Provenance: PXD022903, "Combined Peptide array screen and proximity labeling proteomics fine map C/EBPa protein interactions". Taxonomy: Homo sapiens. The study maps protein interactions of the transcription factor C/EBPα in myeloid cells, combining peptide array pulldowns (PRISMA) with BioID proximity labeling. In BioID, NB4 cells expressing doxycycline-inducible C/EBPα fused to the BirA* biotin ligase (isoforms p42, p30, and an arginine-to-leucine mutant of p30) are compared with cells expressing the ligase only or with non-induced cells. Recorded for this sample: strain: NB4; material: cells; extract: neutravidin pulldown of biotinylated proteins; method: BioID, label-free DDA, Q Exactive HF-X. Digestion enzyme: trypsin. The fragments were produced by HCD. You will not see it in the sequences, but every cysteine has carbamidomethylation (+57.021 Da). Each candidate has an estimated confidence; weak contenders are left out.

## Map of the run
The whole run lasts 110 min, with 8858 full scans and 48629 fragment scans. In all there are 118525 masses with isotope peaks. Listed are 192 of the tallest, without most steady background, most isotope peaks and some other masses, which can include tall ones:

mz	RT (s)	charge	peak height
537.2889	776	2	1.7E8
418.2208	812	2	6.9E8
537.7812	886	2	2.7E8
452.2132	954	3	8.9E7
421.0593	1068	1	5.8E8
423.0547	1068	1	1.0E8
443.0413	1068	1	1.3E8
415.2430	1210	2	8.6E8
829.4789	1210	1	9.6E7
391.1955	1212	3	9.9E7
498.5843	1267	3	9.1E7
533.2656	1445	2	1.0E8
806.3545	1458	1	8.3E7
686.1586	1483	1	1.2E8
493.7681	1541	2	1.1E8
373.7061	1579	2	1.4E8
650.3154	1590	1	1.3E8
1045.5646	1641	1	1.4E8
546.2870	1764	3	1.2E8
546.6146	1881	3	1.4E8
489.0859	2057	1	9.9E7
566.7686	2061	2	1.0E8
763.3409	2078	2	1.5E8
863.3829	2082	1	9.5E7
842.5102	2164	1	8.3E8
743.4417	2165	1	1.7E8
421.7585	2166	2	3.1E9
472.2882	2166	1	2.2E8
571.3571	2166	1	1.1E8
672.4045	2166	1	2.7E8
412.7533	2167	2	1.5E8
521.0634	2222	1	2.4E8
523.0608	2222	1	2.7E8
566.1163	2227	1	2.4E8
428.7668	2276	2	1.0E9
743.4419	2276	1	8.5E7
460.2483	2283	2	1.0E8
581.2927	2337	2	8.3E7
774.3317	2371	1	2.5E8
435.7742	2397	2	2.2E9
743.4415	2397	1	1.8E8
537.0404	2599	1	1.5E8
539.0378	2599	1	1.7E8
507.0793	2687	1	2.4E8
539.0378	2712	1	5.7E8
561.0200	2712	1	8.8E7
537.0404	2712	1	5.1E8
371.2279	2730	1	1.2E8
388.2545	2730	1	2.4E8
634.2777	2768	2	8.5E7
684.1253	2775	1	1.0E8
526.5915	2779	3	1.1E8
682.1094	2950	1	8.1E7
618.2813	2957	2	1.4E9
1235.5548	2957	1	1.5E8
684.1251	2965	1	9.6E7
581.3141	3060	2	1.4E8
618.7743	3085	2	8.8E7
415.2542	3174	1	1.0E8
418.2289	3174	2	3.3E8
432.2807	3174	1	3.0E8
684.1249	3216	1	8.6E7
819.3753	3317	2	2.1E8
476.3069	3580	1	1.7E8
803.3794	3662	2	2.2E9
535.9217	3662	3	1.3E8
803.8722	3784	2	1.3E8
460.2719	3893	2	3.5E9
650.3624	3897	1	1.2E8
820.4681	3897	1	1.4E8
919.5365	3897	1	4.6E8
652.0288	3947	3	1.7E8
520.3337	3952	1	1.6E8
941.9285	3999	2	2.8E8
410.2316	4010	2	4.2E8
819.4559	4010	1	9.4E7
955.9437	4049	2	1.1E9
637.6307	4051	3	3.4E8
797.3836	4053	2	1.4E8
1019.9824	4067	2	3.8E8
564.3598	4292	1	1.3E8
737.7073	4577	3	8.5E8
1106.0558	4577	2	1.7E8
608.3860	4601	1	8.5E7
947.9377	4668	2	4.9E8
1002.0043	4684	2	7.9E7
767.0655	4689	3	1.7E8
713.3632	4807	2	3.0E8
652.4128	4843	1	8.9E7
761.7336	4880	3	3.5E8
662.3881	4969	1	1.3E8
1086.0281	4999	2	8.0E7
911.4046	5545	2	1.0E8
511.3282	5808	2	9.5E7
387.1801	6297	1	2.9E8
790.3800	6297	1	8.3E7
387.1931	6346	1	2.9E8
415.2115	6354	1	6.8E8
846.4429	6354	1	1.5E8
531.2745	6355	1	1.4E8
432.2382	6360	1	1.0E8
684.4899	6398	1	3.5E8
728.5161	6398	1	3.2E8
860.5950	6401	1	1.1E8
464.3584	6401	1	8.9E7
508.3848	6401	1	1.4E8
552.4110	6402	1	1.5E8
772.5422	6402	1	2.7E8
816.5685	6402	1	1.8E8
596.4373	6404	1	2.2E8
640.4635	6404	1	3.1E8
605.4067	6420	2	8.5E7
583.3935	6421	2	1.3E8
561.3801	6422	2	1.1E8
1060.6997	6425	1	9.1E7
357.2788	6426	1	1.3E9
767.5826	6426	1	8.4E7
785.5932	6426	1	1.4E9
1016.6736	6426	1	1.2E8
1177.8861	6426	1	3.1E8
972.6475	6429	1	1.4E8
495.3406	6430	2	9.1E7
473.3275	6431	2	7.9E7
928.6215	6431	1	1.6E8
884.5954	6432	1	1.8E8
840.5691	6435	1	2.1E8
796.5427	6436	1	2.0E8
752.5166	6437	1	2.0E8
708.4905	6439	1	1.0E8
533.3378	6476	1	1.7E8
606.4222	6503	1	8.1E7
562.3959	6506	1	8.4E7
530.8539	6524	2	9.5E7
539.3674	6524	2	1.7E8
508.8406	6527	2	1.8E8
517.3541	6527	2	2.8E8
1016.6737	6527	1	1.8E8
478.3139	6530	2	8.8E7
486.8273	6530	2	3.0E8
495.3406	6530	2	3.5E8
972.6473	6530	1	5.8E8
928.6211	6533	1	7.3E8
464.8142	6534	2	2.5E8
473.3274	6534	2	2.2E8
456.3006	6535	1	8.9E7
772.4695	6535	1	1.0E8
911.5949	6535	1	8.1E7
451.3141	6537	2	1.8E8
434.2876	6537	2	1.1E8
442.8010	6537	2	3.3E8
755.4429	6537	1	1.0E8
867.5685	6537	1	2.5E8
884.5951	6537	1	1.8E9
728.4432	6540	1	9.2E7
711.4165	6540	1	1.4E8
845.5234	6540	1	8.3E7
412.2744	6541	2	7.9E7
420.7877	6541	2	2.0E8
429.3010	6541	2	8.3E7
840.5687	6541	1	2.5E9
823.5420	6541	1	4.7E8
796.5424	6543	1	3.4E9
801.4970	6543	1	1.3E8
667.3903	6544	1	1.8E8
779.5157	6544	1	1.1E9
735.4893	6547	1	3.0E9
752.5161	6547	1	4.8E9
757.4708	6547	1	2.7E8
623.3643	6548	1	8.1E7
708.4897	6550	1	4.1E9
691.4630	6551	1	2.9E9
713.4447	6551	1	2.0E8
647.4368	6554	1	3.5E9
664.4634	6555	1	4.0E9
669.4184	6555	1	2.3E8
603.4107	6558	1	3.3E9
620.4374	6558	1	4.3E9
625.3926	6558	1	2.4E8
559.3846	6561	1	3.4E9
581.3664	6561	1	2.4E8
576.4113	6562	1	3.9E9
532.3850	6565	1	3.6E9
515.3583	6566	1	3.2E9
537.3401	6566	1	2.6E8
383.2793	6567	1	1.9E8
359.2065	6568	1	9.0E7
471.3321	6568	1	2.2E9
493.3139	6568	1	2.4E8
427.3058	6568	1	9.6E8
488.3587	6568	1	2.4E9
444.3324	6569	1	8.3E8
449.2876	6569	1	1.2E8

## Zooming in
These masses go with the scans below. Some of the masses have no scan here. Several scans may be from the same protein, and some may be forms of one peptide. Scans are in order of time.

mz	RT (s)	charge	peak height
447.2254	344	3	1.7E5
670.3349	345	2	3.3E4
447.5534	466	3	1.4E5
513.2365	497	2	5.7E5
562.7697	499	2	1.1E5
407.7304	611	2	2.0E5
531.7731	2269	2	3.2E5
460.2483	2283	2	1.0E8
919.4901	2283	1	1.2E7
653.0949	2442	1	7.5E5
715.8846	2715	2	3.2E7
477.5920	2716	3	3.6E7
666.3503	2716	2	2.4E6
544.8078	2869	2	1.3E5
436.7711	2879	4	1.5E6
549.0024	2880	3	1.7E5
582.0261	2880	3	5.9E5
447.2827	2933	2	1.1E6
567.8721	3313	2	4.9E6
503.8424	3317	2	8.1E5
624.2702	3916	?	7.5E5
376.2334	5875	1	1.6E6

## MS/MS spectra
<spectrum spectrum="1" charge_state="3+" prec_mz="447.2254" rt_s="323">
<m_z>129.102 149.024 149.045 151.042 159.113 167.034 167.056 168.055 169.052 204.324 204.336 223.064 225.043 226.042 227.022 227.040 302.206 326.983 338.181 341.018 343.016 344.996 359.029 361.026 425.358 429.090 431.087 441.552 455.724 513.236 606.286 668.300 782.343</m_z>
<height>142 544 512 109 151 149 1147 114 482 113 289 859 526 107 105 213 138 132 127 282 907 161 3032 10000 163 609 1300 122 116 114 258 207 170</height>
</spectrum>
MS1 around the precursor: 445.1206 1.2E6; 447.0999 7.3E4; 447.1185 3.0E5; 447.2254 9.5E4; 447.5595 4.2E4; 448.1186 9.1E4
Interpretation: KSVDKNSNEYR
Reliability: 90%
From: CCAAT/enhancer-binding protein alpha (CEBPA, P49715)
Peaks accounted for:
m/z 606.286: y10++
m/z 668.300: y5
m/z 782.343: y6
m/z 338.181: y2
m/z 441.552: p-NH3+++
m/z 455.724: y7++
m/z 513.236: y8++

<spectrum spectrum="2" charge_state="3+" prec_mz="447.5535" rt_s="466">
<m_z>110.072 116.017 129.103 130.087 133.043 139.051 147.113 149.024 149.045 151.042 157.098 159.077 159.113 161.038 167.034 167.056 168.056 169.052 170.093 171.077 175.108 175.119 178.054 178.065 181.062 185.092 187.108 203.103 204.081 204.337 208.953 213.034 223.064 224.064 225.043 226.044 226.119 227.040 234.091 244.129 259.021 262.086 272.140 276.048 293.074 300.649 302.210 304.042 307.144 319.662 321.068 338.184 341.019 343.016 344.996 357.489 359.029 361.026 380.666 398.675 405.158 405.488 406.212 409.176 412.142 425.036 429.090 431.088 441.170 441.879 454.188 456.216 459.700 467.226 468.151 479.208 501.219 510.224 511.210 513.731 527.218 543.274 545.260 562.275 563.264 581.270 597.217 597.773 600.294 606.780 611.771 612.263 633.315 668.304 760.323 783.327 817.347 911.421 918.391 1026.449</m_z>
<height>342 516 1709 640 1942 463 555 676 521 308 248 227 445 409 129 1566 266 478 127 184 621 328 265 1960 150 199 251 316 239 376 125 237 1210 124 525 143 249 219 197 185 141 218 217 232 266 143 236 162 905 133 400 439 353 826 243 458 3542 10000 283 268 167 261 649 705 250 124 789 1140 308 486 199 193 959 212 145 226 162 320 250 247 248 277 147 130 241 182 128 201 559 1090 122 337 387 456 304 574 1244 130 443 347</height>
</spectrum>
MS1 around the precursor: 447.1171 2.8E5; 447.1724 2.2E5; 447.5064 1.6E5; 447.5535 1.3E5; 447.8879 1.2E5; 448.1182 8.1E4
Compared with scan 1, the neutral mass is about 0.98 Da heavier. Recurring here: that scan's y2 and y5. Shifted by that mass, divided by the ion's charge: that scan's y6 to 783.327, y7++ to 456.216, y8++ to 513.731, y10++ to 606.780.
Interpretation: KSVDKN[+0.9840]SNEYR
Reliability: 90%
From: CCAAT/enhancer-binding protein alpha (CEBPA, P49715)
Peaks accounted for:
m/z 606.780: y10++
m/z 783.327: y6
m/z 441.879: p-NH3+++
m/z 668.304: y5
m/z 338.184: y2
m/z 1026.449: y8
m/z 175.119: y1
m/z 513.731: y8++
m/z 563.264: y9++
m/z 467.226: y3
m/z 597.773: y10-H2O++
m/z 456.216: y7++
m/z 581.270: y4
m/z 911.421: y7

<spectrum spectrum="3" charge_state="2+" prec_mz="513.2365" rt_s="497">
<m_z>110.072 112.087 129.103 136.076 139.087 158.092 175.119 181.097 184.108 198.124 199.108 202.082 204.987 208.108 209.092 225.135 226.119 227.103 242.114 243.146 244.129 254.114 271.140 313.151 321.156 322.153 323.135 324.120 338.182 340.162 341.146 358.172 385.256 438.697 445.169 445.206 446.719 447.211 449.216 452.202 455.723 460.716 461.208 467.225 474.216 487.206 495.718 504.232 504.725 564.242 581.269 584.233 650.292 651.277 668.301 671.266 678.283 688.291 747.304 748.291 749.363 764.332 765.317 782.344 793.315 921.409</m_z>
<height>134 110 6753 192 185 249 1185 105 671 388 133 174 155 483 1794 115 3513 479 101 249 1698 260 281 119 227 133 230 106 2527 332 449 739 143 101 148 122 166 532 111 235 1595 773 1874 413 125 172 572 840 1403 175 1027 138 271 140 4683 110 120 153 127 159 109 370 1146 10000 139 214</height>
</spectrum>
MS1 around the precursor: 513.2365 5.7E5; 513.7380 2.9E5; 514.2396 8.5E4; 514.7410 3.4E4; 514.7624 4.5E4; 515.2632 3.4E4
Relative to scan 1, the neutral mass is about 314.20 Da lighter. The peaks in common include scan 1's y2, y5, y6 and y7++.
Interpretation: DKNSNEYR
Reliability: 99%
From: CCAAT/enhancer-binding protein alpha (CEBPA, P49715)
Peaks accounted for:
m/z 782.344: y6
m/z 668.301: y5
m/z 226.119: b2-H2O
m/z 338.182: y2
m/z 244.129: b2
m/z 455.723: y7++
m/z 504.725: p-NH3++
m/z 175.119: y1
m/z 765.317: y6-NH3
m/z 581.269: y4
m/z 504.232: p-H2O++
m/z 358.172: b3
m/z 447.211: y7-NH3++
m/z 227.103: b2-NH3
m/z 341.146: b3-NH3
m/z 467.225: y3
m/z 764.332: y6-H2O
m/z 340.162: b3-H2O
m/z 650.292: y5-H2O
m/z 158.092: y1-NH3
m/z 243.146: int. KN
m/z 321.156: y2-NH3
m/z 136.076: Y immonium
m/z 564.242: y4-NH3
m/z 202.082: int. NS
m/z 446.719: y7-H2O++
m/z 688.291: b6
m/z 445.169: int. NSNE
m/z 651.277: y5-NH3
m/z 445.206: b4
m/z 449.216: y3-H2O
m/z 112.087: R-NH3 immonium
m/z 671.266: b6-NH3

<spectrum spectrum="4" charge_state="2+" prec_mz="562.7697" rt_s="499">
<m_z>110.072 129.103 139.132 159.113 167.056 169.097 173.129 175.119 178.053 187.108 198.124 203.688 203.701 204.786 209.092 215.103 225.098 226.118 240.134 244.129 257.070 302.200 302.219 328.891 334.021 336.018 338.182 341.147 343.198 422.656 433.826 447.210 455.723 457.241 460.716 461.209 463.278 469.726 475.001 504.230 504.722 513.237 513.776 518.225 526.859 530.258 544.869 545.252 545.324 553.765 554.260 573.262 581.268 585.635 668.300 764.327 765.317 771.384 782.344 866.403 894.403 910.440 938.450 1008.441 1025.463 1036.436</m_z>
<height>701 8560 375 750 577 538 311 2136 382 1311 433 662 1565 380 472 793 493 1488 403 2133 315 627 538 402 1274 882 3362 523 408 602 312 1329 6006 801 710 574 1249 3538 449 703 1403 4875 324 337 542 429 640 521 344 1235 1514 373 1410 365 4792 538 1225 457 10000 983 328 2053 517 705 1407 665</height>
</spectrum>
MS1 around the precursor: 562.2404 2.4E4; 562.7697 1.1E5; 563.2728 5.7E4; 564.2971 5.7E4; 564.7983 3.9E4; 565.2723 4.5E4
Against scan 3, the neutral mass is about 99.07 Da heavier. Shared peaks include that scan's y1, y2, y4, y5, y6 and y7++. Moved by the same mass: that scan's b2 to 343.198 (b3 here), b3 to 457.241 (b4 here).
Interpretation: VDKNSNEYR
Reliability: 99%
From: CCAAT/enhancer-binding protein alpha (CEBPA, P49715)
Peaks accounted for:
m/z 782.344: y6
m/z 455.723: y7++
m/z 513.237: y8++
m/z 668.300: y5
m/z 338.182: y2
m/z 175.119: y1
m/z 244.129: int. DK
m/z 910.440: y7
m/z 554.260: p-NH3++
m/z 581.268: y4
m/z 1025.463: y8
m/z 504.722: y8-NH3++
m/z 447.210: y7-NH3++
m/z 187.108: a2
m/z 553.765: p-H2O++
m/z 765.317: y6-NH3
m/z 457.241: b4
m/z 215.103: b2
m/z 1008.441: y8-NH3
m/z 504.230: y8-H2O++
m/z 764.327: y6-H2O
m/z 343.198: b3

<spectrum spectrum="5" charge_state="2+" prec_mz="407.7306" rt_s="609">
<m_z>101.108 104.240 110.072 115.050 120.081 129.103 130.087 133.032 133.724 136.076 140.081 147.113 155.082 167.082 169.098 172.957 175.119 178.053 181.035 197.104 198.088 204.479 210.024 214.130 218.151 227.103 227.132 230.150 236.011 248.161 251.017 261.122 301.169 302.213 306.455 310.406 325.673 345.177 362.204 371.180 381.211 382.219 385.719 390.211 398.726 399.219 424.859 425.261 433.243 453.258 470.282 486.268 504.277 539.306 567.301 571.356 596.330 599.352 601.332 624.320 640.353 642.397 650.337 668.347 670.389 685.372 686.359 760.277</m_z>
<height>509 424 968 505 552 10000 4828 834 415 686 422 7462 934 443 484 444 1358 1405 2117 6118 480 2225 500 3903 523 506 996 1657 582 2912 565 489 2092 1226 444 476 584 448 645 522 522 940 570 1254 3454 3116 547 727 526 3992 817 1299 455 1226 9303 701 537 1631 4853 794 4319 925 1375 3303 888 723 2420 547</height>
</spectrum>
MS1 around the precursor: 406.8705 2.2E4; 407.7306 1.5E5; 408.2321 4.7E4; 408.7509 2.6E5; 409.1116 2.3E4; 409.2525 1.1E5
Interpretation: GRPAANTK
Reliability: 99%
From: Small ribosomal subunit protein eS8 (RPS8, P62241)
Peaks accounted for:
m/z 129.103: y1-H2O
m/z 567.301: b6
m/z 147.113: y1
m/z 197.104: b2-NH3
m/z 601.332: y6
m/z 130.087: y1-NH3
m/z 640.353: a7
m/z 453.258: b5
m/z 214.130: b2
m/z 398.726: p-H2O++
m/z 668.347: b7
m/z 399.219: p-NH3++
m/z 248.161: y2
m/z 301.169: y6++
m/z 230.150: y2-H2O
m/z 650.337: b7-H2O
m/z 486.268: y5-H2O
m/z 539.306: a6
m/z 227.132: b5++
m/z 382.219: b4
m/z 425.261: a5
m/z 362.204: y3
m/z 325.673: b7-H2O++
m/z 433.243: y4
m/z 101.108: K immonium
m/z 169.098: int. PA
m/z 504.277: y5
m/z 345.177: y3-NH3

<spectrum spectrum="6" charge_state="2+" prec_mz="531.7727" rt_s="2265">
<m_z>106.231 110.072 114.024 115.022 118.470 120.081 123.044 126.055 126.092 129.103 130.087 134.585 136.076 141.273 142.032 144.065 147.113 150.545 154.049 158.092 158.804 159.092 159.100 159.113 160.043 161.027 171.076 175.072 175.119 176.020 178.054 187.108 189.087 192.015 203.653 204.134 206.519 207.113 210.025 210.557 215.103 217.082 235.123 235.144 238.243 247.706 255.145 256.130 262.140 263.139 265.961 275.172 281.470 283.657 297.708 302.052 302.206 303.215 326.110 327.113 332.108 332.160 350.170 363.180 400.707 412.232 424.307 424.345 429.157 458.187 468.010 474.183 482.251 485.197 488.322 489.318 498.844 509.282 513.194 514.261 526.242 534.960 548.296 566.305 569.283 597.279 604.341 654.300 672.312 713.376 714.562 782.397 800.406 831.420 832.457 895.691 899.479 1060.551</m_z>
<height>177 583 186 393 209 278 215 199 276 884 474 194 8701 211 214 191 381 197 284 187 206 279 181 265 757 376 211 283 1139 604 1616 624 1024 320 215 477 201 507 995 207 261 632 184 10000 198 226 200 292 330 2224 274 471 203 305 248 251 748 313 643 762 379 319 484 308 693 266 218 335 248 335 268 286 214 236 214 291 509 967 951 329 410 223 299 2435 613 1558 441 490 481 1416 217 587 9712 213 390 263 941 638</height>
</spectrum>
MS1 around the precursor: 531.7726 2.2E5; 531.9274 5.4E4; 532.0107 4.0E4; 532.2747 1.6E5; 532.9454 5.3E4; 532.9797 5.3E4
Interpretation: YVSSEHKGR
Reliability: 80%
Also possible: none of these, 20%
From: BLOC-2 complex member HPS5 (HPS5, Q9UPZ3), if the peptide is right
Peaks accounted for:
m/z 235.144: a2
m/z 800.406: y7
m/z 136.076: Y immonium
m/z 263.139: b2
m/z 713.376: y6
m/z 175.119: y1
m/z 189.087: int. SE-CO
m/z 899.479: y8
m/z 400.707: y7++
m/z 217.082: int. SE
m/z 187.108: int. VS
m/z 782.397: y7-H2O
m/z 110.072: H immonium
m/z 350.170: b3
m/z 332.160: b3-H2O
m/z 175.072: int. SS
m/z 159.113: int. VS-CO
m/z 831.420: b7
m/z 158.092: y1-NH3

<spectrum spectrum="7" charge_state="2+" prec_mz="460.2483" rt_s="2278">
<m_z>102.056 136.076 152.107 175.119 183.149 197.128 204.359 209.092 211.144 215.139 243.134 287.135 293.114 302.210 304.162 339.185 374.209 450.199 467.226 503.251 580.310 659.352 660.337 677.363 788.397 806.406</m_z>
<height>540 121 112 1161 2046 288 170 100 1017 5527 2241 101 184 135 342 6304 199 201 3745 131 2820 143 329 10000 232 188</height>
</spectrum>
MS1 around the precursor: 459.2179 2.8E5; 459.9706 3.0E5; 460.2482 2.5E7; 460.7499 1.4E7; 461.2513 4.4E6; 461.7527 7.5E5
Interpretation: LEPLYER
Reliability: 99%
From: CCAAT/enhancer-binding protein alpha (CEBPA, P49715)
Peaks accounted for:
m/z 677.363: y5
m/z 339.185: y5++
m/z 215.139: a2
m/z 467.226: y3
m/z 580.310: y4
m/z 243.134: b2
m/z 183.149: int. PL-CO
m/z 175.119: y1
m/z 211.144: int. PL
m/z 102.056: E immonium
m/z 304.162: y2
m/z 660.337: y5-NH3
m/z 788.397: y6-H2O
m/z 450.199: y3-NH3
m/z 374.209: int. PLY
m/z 806.406: y6
m/z 293.114: int. YE
m/z 659.352: y5-H2O
m/z 503.251: int. EPLY
m/z 136.076: Y immonium
m/z 287.135: y2-NH3

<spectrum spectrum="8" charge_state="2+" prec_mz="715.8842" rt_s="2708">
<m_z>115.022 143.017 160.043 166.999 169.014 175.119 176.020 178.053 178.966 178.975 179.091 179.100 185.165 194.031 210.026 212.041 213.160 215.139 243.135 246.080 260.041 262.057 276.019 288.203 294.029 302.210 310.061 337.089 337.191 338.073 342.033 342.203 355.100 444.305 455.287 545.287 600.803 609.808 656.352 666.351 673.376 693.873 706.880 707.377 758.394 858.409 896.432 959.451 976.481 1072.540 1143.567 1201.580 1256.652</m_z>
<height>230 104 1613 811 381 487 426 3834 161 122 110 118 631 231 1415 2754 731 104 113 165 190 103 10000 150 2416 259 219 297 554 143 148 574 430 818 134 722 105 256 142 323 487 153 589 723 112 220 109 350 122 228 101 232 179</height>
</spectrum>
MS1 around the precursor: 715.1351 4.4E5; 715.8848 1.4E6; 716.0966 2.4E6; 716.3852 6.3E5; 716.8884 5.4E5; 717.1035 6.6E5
Interpretation: VLELTSDNDRLR
Reliability: 99%
From: CCAAT/enhancer-binding protein alpha (CEBPA, P49715)
Peaks accounted for:
m/z 444.305: y3
m/z 213.160: b2
m/z 707.377: p-NH3++
m/z 545.287: y9++
m/z 185.165: a2
m/z 706.880: p-H2O++
m/z 342.203: b3
m/z 673.376: y5
m/z 175.119: y1
m/z 959.451: y8-NH3
m/z 666.351: y11++
m/z 609.808: y10++
m/z 1201.580: y10-NH3
m/z 1072.540: y9-NH3
m/z 858.409: y7-NH3
m/z 1256.652: b11
m/z 288.203: y2
m/z 656.352: y5-NH3
m/z 455.287: b4
m/z 976.481: y8
m/z 758.394: b7
m/z 600.803: y10-H2O++
m/z 1143.567: b10

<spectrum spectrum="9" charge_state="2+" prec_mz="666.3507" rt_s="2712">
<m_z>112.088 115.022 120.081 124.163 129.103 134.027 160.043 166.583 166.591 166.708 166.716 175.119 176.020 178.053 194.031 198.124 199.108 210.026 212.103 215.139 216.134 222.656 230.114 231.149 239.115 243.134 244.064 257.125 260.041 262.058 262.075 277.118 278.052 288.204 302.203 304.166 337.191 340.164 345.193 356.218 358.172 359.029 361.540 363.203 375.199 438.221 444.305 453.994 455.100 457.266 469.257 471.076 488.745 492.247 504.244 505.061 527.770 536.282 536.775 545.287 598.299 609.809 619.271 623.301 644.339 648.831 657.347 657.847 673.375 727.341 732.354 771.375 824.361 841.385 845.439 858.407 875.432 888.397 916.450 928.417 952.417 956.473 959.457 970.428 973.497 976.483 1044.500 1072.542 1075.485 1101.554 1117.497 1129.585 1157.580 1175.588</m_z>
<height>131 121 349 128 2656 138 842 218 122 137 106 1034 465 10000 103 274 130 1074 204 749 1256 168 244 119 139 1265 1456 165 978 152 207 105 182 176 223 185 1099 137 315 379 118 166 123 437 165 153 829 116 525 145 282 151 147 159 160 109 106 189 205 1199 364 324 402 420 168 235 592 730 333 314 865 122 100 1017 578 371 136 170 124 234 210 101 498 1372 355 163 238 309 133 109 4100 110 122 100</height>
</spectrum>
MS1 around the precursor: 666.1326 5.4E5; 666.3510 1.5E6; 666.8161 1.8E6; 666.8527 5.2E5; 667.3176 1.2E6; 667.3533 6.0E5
Relative to scan 8, the neutral mass is about 99.07 Da lighter. The two peak together, so the shorter may have broken off the longer in the ion source. Shared peaks include scan 8's y1, y2, y3, y5, y8, y9++ and y10++. Moved by the same mass: that scan's b3 to 243.134 (b2 here), b4 to 356.218 (b3 here), b10 to 1044.500 (b9 here), b11 to 1157.580 (b10 here).
Interpretation: LELTSDNDRLR
Reliability: 99%
From: CCAAT/enhancer-binding protein alpha (CEBPA, P49715)
Peaks accounted for:
m/z 243.134: b2
m/z 545.287: y9++
m/z 337.191: y5++
m/z 175.119: y1
m/z 444.305: y3
m/z 215.139: a2
m/z 657.847: p-H2O++ isotope
m/z 657.347: p-H2O++
m/z 959.457: y8-NH3
m/z 356.218: b3
m/z 858.407: y7-NH3
m/z 673.375: y5
m/z 609.809: y10++
m/z 1072.542: y9-NH3
m/z 1044.500: b9
m/z 536.775: y9-NH3++
m/z 536.282: y9-H2O++
m/z 288.204: y2
m/z 888.397: b8
m/z 976.483: y8
m/z 438.221: y7++
m/z 488.745: y8++
m/z 457.266: b4
m/z 875.432: y7
m/z 112.088: R-NH3 immonium
m/z 771.375: y6-NH3
m/z 1157.580: b10
m/z 1129.585: a10

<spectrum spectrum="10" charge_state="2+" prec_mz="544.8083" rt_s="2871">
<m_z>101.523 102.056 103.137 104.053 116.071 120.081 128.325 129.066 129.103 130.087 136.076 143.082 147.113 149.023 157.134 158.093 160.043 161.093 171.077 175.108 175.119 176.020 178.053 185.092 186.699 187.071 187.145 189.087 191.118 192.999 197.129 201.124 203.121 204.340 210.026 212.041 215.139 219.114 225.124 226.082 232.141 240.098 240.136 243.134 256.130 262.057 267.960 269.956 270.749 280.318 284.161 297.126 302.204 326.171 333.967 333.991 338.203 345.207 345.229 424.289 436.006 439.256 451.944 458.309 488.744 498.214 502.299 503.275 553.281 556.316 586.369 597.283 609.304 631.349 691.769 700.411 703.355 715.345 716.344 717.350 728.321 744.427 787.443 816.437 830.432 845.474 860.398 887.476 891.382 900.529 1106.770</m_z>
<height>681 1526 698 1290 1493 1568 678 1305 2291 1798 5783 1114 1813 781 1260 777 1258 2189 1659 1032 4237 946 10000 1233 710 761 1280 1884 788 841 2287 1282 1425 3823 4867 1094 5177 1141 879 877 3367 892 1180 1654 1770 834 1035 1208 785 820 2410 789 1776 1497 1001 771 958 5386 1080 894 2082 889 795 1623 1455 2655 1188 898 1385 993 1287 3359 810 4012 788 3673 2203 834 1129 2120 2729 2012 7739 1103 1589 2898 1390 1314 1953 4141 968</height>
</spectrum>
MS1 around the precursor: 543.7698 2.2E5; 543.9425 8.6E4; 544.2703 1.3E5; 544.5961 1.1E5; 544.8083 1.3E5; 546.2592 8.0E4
Interpretation: STLSNQLLGR
Reliability: 99%
From: GTPase Era, mitochondrial (ERAL1, O75616)
Peaks accounted for:
m/z 787.443: y7
m/z 175.119: y1
m/z 900.529: y8
m/z 700.411: y6
m/z 232.141: y2
m/z 284.161: b3-H2O
m/z 161.093: a2
m/z 189.087: b2
m/z 171.077: b2-H2O
m/z 458.309: y4
m/z 586.369: y5
m/z 158.093: y1-NH3

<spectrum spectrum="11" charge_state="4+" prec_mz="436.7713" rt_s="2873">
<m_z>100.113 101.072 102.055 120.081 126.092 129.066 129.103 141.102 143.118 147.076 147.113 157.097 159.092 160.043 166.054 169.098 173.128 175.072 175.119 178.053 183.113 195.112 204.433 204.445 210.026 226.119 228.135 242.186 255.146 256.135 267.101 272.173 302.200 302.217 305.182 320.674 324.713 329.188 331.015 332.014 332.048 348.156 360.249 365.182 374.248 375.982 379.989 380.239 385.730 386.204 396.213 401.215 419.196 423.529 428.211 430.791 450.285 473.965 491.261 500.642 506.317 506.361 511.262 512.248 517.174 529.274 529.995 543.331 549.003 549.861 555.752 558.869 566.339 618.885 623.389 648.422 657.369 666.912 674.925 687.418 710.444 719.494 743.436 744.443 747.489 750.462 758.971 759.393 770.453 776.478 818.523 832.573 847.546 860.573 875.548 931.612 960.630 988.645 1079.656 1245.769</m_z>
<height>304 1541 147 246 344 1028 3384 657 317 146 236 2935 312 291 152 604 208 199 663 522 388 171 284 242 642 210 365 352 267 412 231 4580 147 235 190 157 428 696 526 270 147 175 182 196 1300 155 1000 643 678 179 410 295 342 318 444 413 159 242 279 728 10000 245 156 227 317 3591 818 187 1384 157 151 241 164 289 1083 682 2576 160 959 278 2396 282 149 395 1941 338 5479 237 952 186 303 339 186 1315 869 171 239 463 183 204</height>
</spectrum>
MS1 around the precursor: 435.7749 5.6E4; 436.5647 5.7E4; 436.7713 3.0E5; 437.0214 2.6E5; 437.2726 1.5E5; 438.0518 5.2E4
Interpretation: VGAPALRPLVIKQEPR
Reliability: 99%
From: CCAAT/enhancer-binding protein alpha (CEBPA, P49715)
Peaks accounted for:
m/z 506.317: y13+++
m/z 758.971: y13++
m/z 272.173: y2
m/z 529.274: y4
m/z 129.103: a2
m/z 157.097: b2
m/z 657.369: y5
m/z 710.444: y12++
m/z 101.072: Q immonium
m/z 549.003: y15+++
m/z 129.066: int. GA
m/z 379.989: y13++++
m/z 674.925: y11++
m/z 770.453: y6
m/z 875.548: b9
m/z 529.995: y14+++
m/z 329.188: y5++
m/z 648.422: int. PALRPL
m/z 385.730: y6++
m/z 175.119: y1
m/z 141.102: int. AP-CO
m/z 380.239: y13++++ isotope
m/z 169.098: int. AP
m/z 256.135: y4-H2O++
m/z 228.135: b3
m/z 242.186: int. IK
m/z 750.462: y13-NH3++
m/z 401.215: y3
m/z 255.146: y2-NH3
m/z 473.965: y12+++
m/z 512.248: y4-NH3
m/z 226.119: int. GAP
m/z 776.478: b15-H2O++
m/z 1079.656: y9
m/z 386.204: int. KQE
m/z 450.285: y11+++
m/z 320.674: y5-NH3++
m/z 511.262: y4-H2O
m/z 102.055: E immonium

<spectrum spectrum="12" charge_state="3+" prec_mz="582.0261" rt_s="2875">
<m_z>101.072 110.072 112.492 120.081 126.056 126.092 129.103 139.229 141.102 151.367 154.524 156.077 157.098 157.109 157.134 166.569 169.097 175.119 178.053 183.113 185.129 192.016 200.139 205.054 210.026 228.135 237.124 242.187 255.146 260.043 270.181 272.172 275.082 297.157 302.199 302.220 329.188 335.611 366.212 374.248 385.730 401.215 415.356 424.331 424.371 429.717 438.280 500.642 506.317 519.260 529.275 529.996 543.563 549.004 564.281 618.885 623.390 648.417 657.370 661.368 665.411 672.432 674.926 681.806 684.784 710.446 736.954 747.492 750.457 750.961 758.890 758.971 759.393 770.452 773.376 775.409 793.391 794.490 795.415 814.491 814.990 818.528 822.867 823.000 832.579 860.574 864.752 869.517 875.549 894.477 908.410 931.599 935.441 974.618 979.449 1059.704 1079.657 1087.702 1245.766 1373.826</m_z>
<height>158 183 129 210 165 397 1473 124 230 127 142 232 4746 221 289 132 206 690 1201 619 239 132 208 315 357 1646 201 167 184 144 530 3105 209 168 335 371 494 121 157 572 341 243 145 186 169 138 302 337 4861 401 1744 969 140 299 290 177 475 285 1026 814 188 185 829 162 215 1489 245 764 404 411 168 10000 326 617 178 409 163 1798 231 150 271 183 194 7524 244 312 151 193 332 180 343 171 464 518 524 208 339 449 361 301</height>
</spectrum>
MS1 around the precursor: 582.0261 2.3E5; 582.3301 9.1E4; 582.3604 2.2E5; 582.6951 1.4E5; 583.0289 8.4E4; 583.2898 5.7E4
The same neutral mass as scan 11, in a different charge state and at about the same time. Recurring here: that scan's y6++, y9, y11++, y12++, y13++, y13+++, y14+++ and y15+++.
Interpretation: VGAPALRPLVIKQEPR
Reliability: 99%
From: CCAAT/enhancer-binding protein alpha (CEBPA, P49715)
Peaks accounted for:
m/z 758.971: y13++
m/z 823.000: y15++
m/z 506.317: y13+++
m/z 157.098: b2
m/z 272.172: y2
m/z 794.490: y14++
m/z 529.275: y4
m/z 228.135: b3
m/z 710.446: y12++
m/z 129.103: a2
m/z 657.370: y5
m/z 529.996: y14+++
m/z 674.926: y11++
m/z 175.119: y1
m/z 770.452: y6
m/z 974.618: b10
m/z 329.188: y5++
m/z 1087.702: b11
m/z 750.961: y13-NH3++ isotope
m/z 750.457: y13-NH3++
m/z 385.730: y6++
m/z 1079.657: y9
m/z 875.549: b9
m/z 438.280: b9++
m/z 549.004: y15+++
m/z 157.134: int. AL-CO
m/z 648.417: int. PALRPL
m/z 814.990: y15-NH3++ isotope
m/z 736.954: b14++
m/z 401.215: y3
m/z 185.129: int. AL
m/z 141.102: int. AP-CO
m/z 157.109: y1-H2O
m/z 200.139: a3
m/z 1059.704: a11
m/z 169.097: int. AP
m/z 869.517: y7
m/z 665.411: b7
m/z 672.432: b13++
m/z 255.146: y2-NH3
m/z 297.157: int. GAPA
m/z 242.187: int. IK
m/z 101.072: Q immonium
m/z 814.491: y15-NH3++

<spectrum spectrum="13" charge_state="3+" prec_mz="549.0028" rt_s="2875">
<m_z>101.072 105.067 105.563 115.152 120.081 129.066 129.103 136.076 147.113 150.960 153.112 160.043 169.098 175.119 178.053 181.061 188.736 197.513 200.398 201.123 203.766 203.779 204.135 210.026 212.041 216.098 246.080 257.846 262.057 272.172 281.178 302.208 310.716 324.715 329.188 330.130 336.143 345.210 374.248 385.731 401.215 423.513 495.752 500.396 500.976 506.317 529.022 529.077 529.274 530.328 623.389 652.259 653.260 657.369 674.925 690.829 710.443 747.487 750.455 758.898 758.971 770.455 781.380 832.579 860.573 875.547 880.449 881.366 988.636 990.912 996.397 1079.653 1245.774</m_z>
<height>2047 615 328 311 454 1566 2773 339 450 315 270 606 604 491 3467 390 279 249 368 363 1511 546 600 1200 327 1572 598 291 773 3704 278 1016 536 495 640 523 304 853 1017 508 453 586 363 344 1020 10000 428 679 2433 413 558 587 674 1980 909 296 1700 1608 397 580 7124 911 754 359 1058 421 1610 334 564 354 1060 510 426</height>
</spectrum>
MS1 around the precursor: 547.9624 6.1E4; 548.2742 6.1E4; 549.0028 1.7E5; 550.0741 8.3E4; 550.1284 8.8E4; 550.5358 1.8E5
Relative to scan 11, the neutral mass is about 99.07 Da lighter. The two peak together, so the shorter may have broken off the longer in the ion source. Shared peaks include scan 11's y5++, y6, y6++, y9, y11++, y12++, y13++ and y13+++. Shifted by that mass: that scan's b3 to 129.066 (b2 here).
Interpretation: GAPALRPLVIKQEPR
Reliability: 99%
From: CCAAT/enhancer-binding protein alpha (CEBPA, P49715)
Peaks accounted for:
m/z 506.317: y13+++
m/z 758.971: y13++
m/z 272.172: y2
m/z 529.274: y4
m/z 101.072: a2
m/z 657.369: y5
m/z 710.443: y12++
m/z 129.066: b2
m/z 770.455: y6
m/z 674.925: y11++
m/z 329.188: y5++
m/z 988.636: b10
m/z 1079.653: y9
m/z 385.731: y6++
m/z 175.119: y1
m/z 401.215: y3
m/z 875.547: b9
m/z 750.455: y13-NH3++

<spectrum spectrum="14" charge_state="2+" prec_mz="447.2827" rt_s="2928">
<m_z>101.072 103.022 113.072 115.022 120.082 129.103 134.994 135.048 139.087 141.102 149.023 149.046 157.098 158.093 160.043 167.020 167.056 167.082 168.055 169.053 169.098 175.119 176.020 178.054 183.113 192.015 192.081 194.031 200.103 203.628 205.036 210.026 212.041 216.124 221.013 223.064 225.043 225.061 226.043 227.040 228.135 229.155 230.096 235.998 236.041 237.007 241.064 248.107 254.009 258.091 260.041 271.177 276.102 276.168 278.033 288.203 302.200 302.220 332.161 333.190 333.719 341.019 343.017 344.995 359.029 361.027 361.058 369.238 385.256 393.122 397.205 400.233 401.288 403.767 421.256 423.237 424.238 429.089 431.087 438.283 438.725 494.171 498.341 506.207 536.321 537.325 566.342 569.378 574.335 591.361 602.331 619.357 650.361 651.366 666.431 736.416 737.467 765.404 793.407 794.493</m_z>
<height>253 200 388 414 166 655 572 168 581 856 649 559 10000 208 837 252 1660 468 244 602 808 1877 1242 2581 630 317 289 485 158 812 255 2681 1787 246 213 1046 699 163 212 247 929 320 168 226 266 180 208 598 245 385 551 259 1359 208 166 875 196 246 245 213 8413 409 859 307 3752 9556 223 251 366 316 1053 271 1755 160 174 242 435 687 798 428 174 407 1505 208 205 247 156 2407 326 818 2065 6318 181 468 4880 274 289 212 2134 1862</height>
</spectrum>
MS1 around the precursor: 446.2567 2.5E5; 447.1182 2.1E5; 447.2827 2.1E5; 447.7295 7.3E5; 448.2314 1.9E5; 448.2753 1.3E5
Relative to scan 11, this peptide measures about 850.51 Da lighter. Recurring here: that scan's b2 and b3. Moved by the same mass, divided by the ion's charge: that scan's y9 to 229.155 (y2 here), y13++ to 333.719 (y6++ here).
Interpretation: VGAPALRPL
Reliability: 99%
From: CCAAT/enhancer-binding protein alpha (CEBPA, P49715)
Peaks accounted for:
m/z 157.098: b2
m/z 333.719: y6++
m/z 666.431: y6
m/z 569.378: y5
m/z 794.493: y8
m/z 498.341: y4
m/z 228.135: b3
m/z 129.103: a2
m/z 139.087: b2-H2O
m/z 438.283: int. PALR
m/z 385.256: y3
m/z 229.155: y2
m/z 737.467: y7
m/z 369.238: y7++

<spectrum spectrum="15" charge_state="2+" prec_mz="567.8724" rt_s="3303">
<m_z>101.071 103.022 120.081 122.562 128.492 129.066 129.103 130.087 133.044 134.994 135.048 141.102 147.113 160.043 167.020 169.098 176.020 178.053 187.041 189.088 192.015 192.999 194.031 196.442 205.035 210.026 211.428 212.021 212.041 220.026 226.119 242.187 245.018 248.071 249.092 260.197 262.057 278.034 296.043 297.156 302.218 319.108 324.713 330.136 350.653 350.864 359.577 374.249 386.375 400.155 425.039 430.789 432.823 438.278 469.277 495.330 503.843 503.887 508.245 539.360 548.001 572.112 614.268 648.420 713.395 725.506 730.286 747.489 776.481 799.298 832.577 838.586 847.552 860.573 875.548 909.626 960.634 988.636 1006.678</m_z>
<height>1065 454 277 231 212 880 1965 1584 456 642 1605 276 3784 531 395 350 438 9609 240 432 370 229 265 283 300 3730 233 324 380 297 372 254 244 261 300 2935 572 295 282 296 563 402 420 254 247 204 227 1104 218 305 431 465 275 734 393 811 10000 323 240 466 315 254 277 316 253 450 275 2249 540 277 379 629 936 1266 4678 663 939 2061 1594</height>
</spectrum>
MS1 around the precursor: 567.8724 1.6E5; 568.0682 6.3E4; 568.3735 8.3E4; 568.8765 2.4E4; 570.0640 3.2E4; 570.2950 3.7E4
Relative to scan 13, this peptide measures about 510.26 Da lighter. The peaks in common include that scan's b2, b9 and b10. Moved by the same mass, divided by the ion's charge: that scan's y5 to 147.113 (y1 here), y6 to 260.197 (y2 here), y13++ to 503.843 (y9++ here).
Interpretation: GAPALRPLVIK
Reliability: 99%
From: CCAAT/enhancer-binding protein alpha (CEBPA, P49715)
Peaks accounted for:
m/z 503.843: y9++
m/z 875.548: b9
m/z 147.113: y1
m/z 260.197: y2
m/z 988.636: b10
m/z 129.103: y1-H2O
m/z 1006.678: y9
m/z 130.087: y1-NH3
m/z 101.071: a2
m/z 960.634: a10
m/z 847.552: a9
m/z 129.066: b2
m/z 495.330: y9-NH3++
m/z 438.278: b9++
m/z 909.626: y8
m/z 838.586: y7
m/z 776.481: b8
m/z 539.360: y10++
m/z 725.506: y6
m/z 226.119: b3
m/z 169.098: int. AP
m/z 648.420: int. PALRPL
m/z 297.156: b4
m/z 141.102: int. AP-CO
m/z 242.187: y2-H2O

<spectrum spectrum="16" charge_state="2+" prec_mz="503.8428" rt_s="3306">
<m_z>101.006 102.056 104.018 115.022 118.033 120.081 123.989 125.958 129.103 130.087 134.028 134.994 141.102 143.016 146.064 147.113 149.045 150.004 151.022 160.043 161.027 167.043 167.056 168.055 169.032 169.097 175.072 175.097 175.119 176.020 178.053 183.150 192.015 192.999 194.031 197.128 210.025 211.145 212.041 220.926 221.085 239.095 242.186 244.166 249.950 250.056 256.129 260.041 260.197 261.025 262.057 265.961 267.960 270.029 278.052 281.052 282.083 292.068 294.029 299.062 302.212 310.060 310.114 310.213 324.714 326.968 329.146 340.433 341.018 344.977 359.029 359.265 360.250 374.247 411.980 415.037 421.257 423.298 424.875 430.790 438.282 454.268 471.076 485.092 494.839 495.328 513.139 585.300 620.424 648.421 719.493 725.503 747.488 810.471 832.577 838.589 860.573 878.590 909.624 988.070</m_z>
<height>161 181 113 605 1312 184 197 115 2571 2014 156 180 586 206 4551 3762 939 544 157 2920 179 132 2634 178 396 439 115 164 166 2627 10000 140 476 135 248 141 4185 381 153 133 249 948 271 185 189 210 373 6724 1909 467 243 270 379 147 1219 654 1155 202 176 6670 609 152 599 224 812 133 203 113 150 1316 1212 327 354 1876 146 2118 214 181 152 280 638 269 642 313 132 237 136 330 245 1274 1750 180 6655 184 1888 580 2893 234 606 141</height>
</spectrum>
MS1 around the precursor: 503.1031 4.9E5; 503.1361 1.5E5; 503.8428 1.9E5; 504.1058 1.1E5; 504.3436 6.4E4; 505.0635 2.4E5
Relative to scan 15, this peptide measures about 128.06 Da lighter. Shared peaks include that scan's y1, y2, y6, y7 and y8. Moved by the same mass, divided by the ion's charge: scan 15's b4 to 169.097 (b2 here), b8 to 648.421 (b6 here), b9 to 747.488 (b7 here), b9++ to 374.247 (b7++ here), b10 to 860.573 (b8 here).
Interpretation: PALRPLVIK
Reliability: 99%
From: CCAAT/enhancer-binding protein alpha (CEBPA, P49715)
Peaks accounted for:
m/z 747.488: b7
m/z 147.113: y1
m/z 860.573: b8
m/z 129.103: y1-H2O
m/z 130.087: y1-NH3
m/z 260.197: y2
m/z 832.577: a8
m/z 374.247: b7++
m/z 719.493: a7
m/z 648.421: b6
m/z 324.714: b6++
m/z 438.282: b4
m/z 909.624: y8
m/z 141.102: a2
m/z 838.589: y7
m/z 169.097: b2
m/z 359.265: y3
m/z 430.790: b8++
m/z 242.186: y2-H2O
m/z 620.424: a6
m/z 495.328: p-NH3++
m/z 310.213: int. PLV
m/z 421.257: b4-NH3
m/z 423.298: int. PLVI
m/z 725.503: y6
m/z 494.839: p-H2O++

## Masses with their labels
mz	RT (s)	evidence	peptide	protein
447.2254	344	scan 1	KSVDKNSNEYR	CEBPA
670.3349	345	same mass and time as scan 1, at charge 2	KSVDKNSNEYR	CEBPA
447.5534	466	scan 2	KSVDKN[+0.9840]SNEYR	CEBPA
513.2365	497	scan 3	DKNSNEYR	CEBPA
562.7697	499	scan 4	VDKNSNEYR	CEBPA
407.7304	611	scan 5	GRPAANTK	RPS8
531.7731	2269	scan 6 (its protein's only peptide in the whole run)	YVSSEHKGR (uncertain)	HPS5, if the peptide is right (rests on one peptide)
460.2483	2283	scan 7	LEPLYER	CEBPA
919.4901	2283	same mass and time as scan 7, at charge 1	LEPLYER	CEBPA
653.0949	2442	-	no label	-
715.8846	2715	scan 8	VLELTSDNDRLR	CEBPA
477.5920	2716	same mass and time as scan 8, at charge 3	VLELTSDNDRLR	CEBPA
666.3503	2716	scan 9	LELTSDNDRLR	CEBPA
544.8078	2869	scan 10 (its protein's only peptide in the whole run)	STLSNQLLGR	ERAL1 (rests on one peptide)
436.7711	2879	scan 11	VGAPALRPLVIKQEPR	CEBPA
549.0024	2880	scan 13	GAPALRPLVIKQEPR	CEBPA
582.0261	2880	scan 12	VGAPALRPLVIKQEPR	CEBPA
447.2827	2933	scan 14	VGAPALRPL	CEBPA
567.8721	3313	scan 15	GAPALRPLVIK	CEBPA
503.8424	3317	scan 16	PALRPLVIK	CEBPA
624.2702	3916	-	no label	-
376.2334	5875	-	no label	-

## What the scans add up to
- Scans 1, 2, 3, 4, 7, 8, 9, 11, 12, 13, 14, 15 and 16: 11 peptides of CCAAT/enhancer-binding protein alpha (CEBPA, P49715). These scans cover residues 143-165, 276-286 and 314-325 of its 358 residues.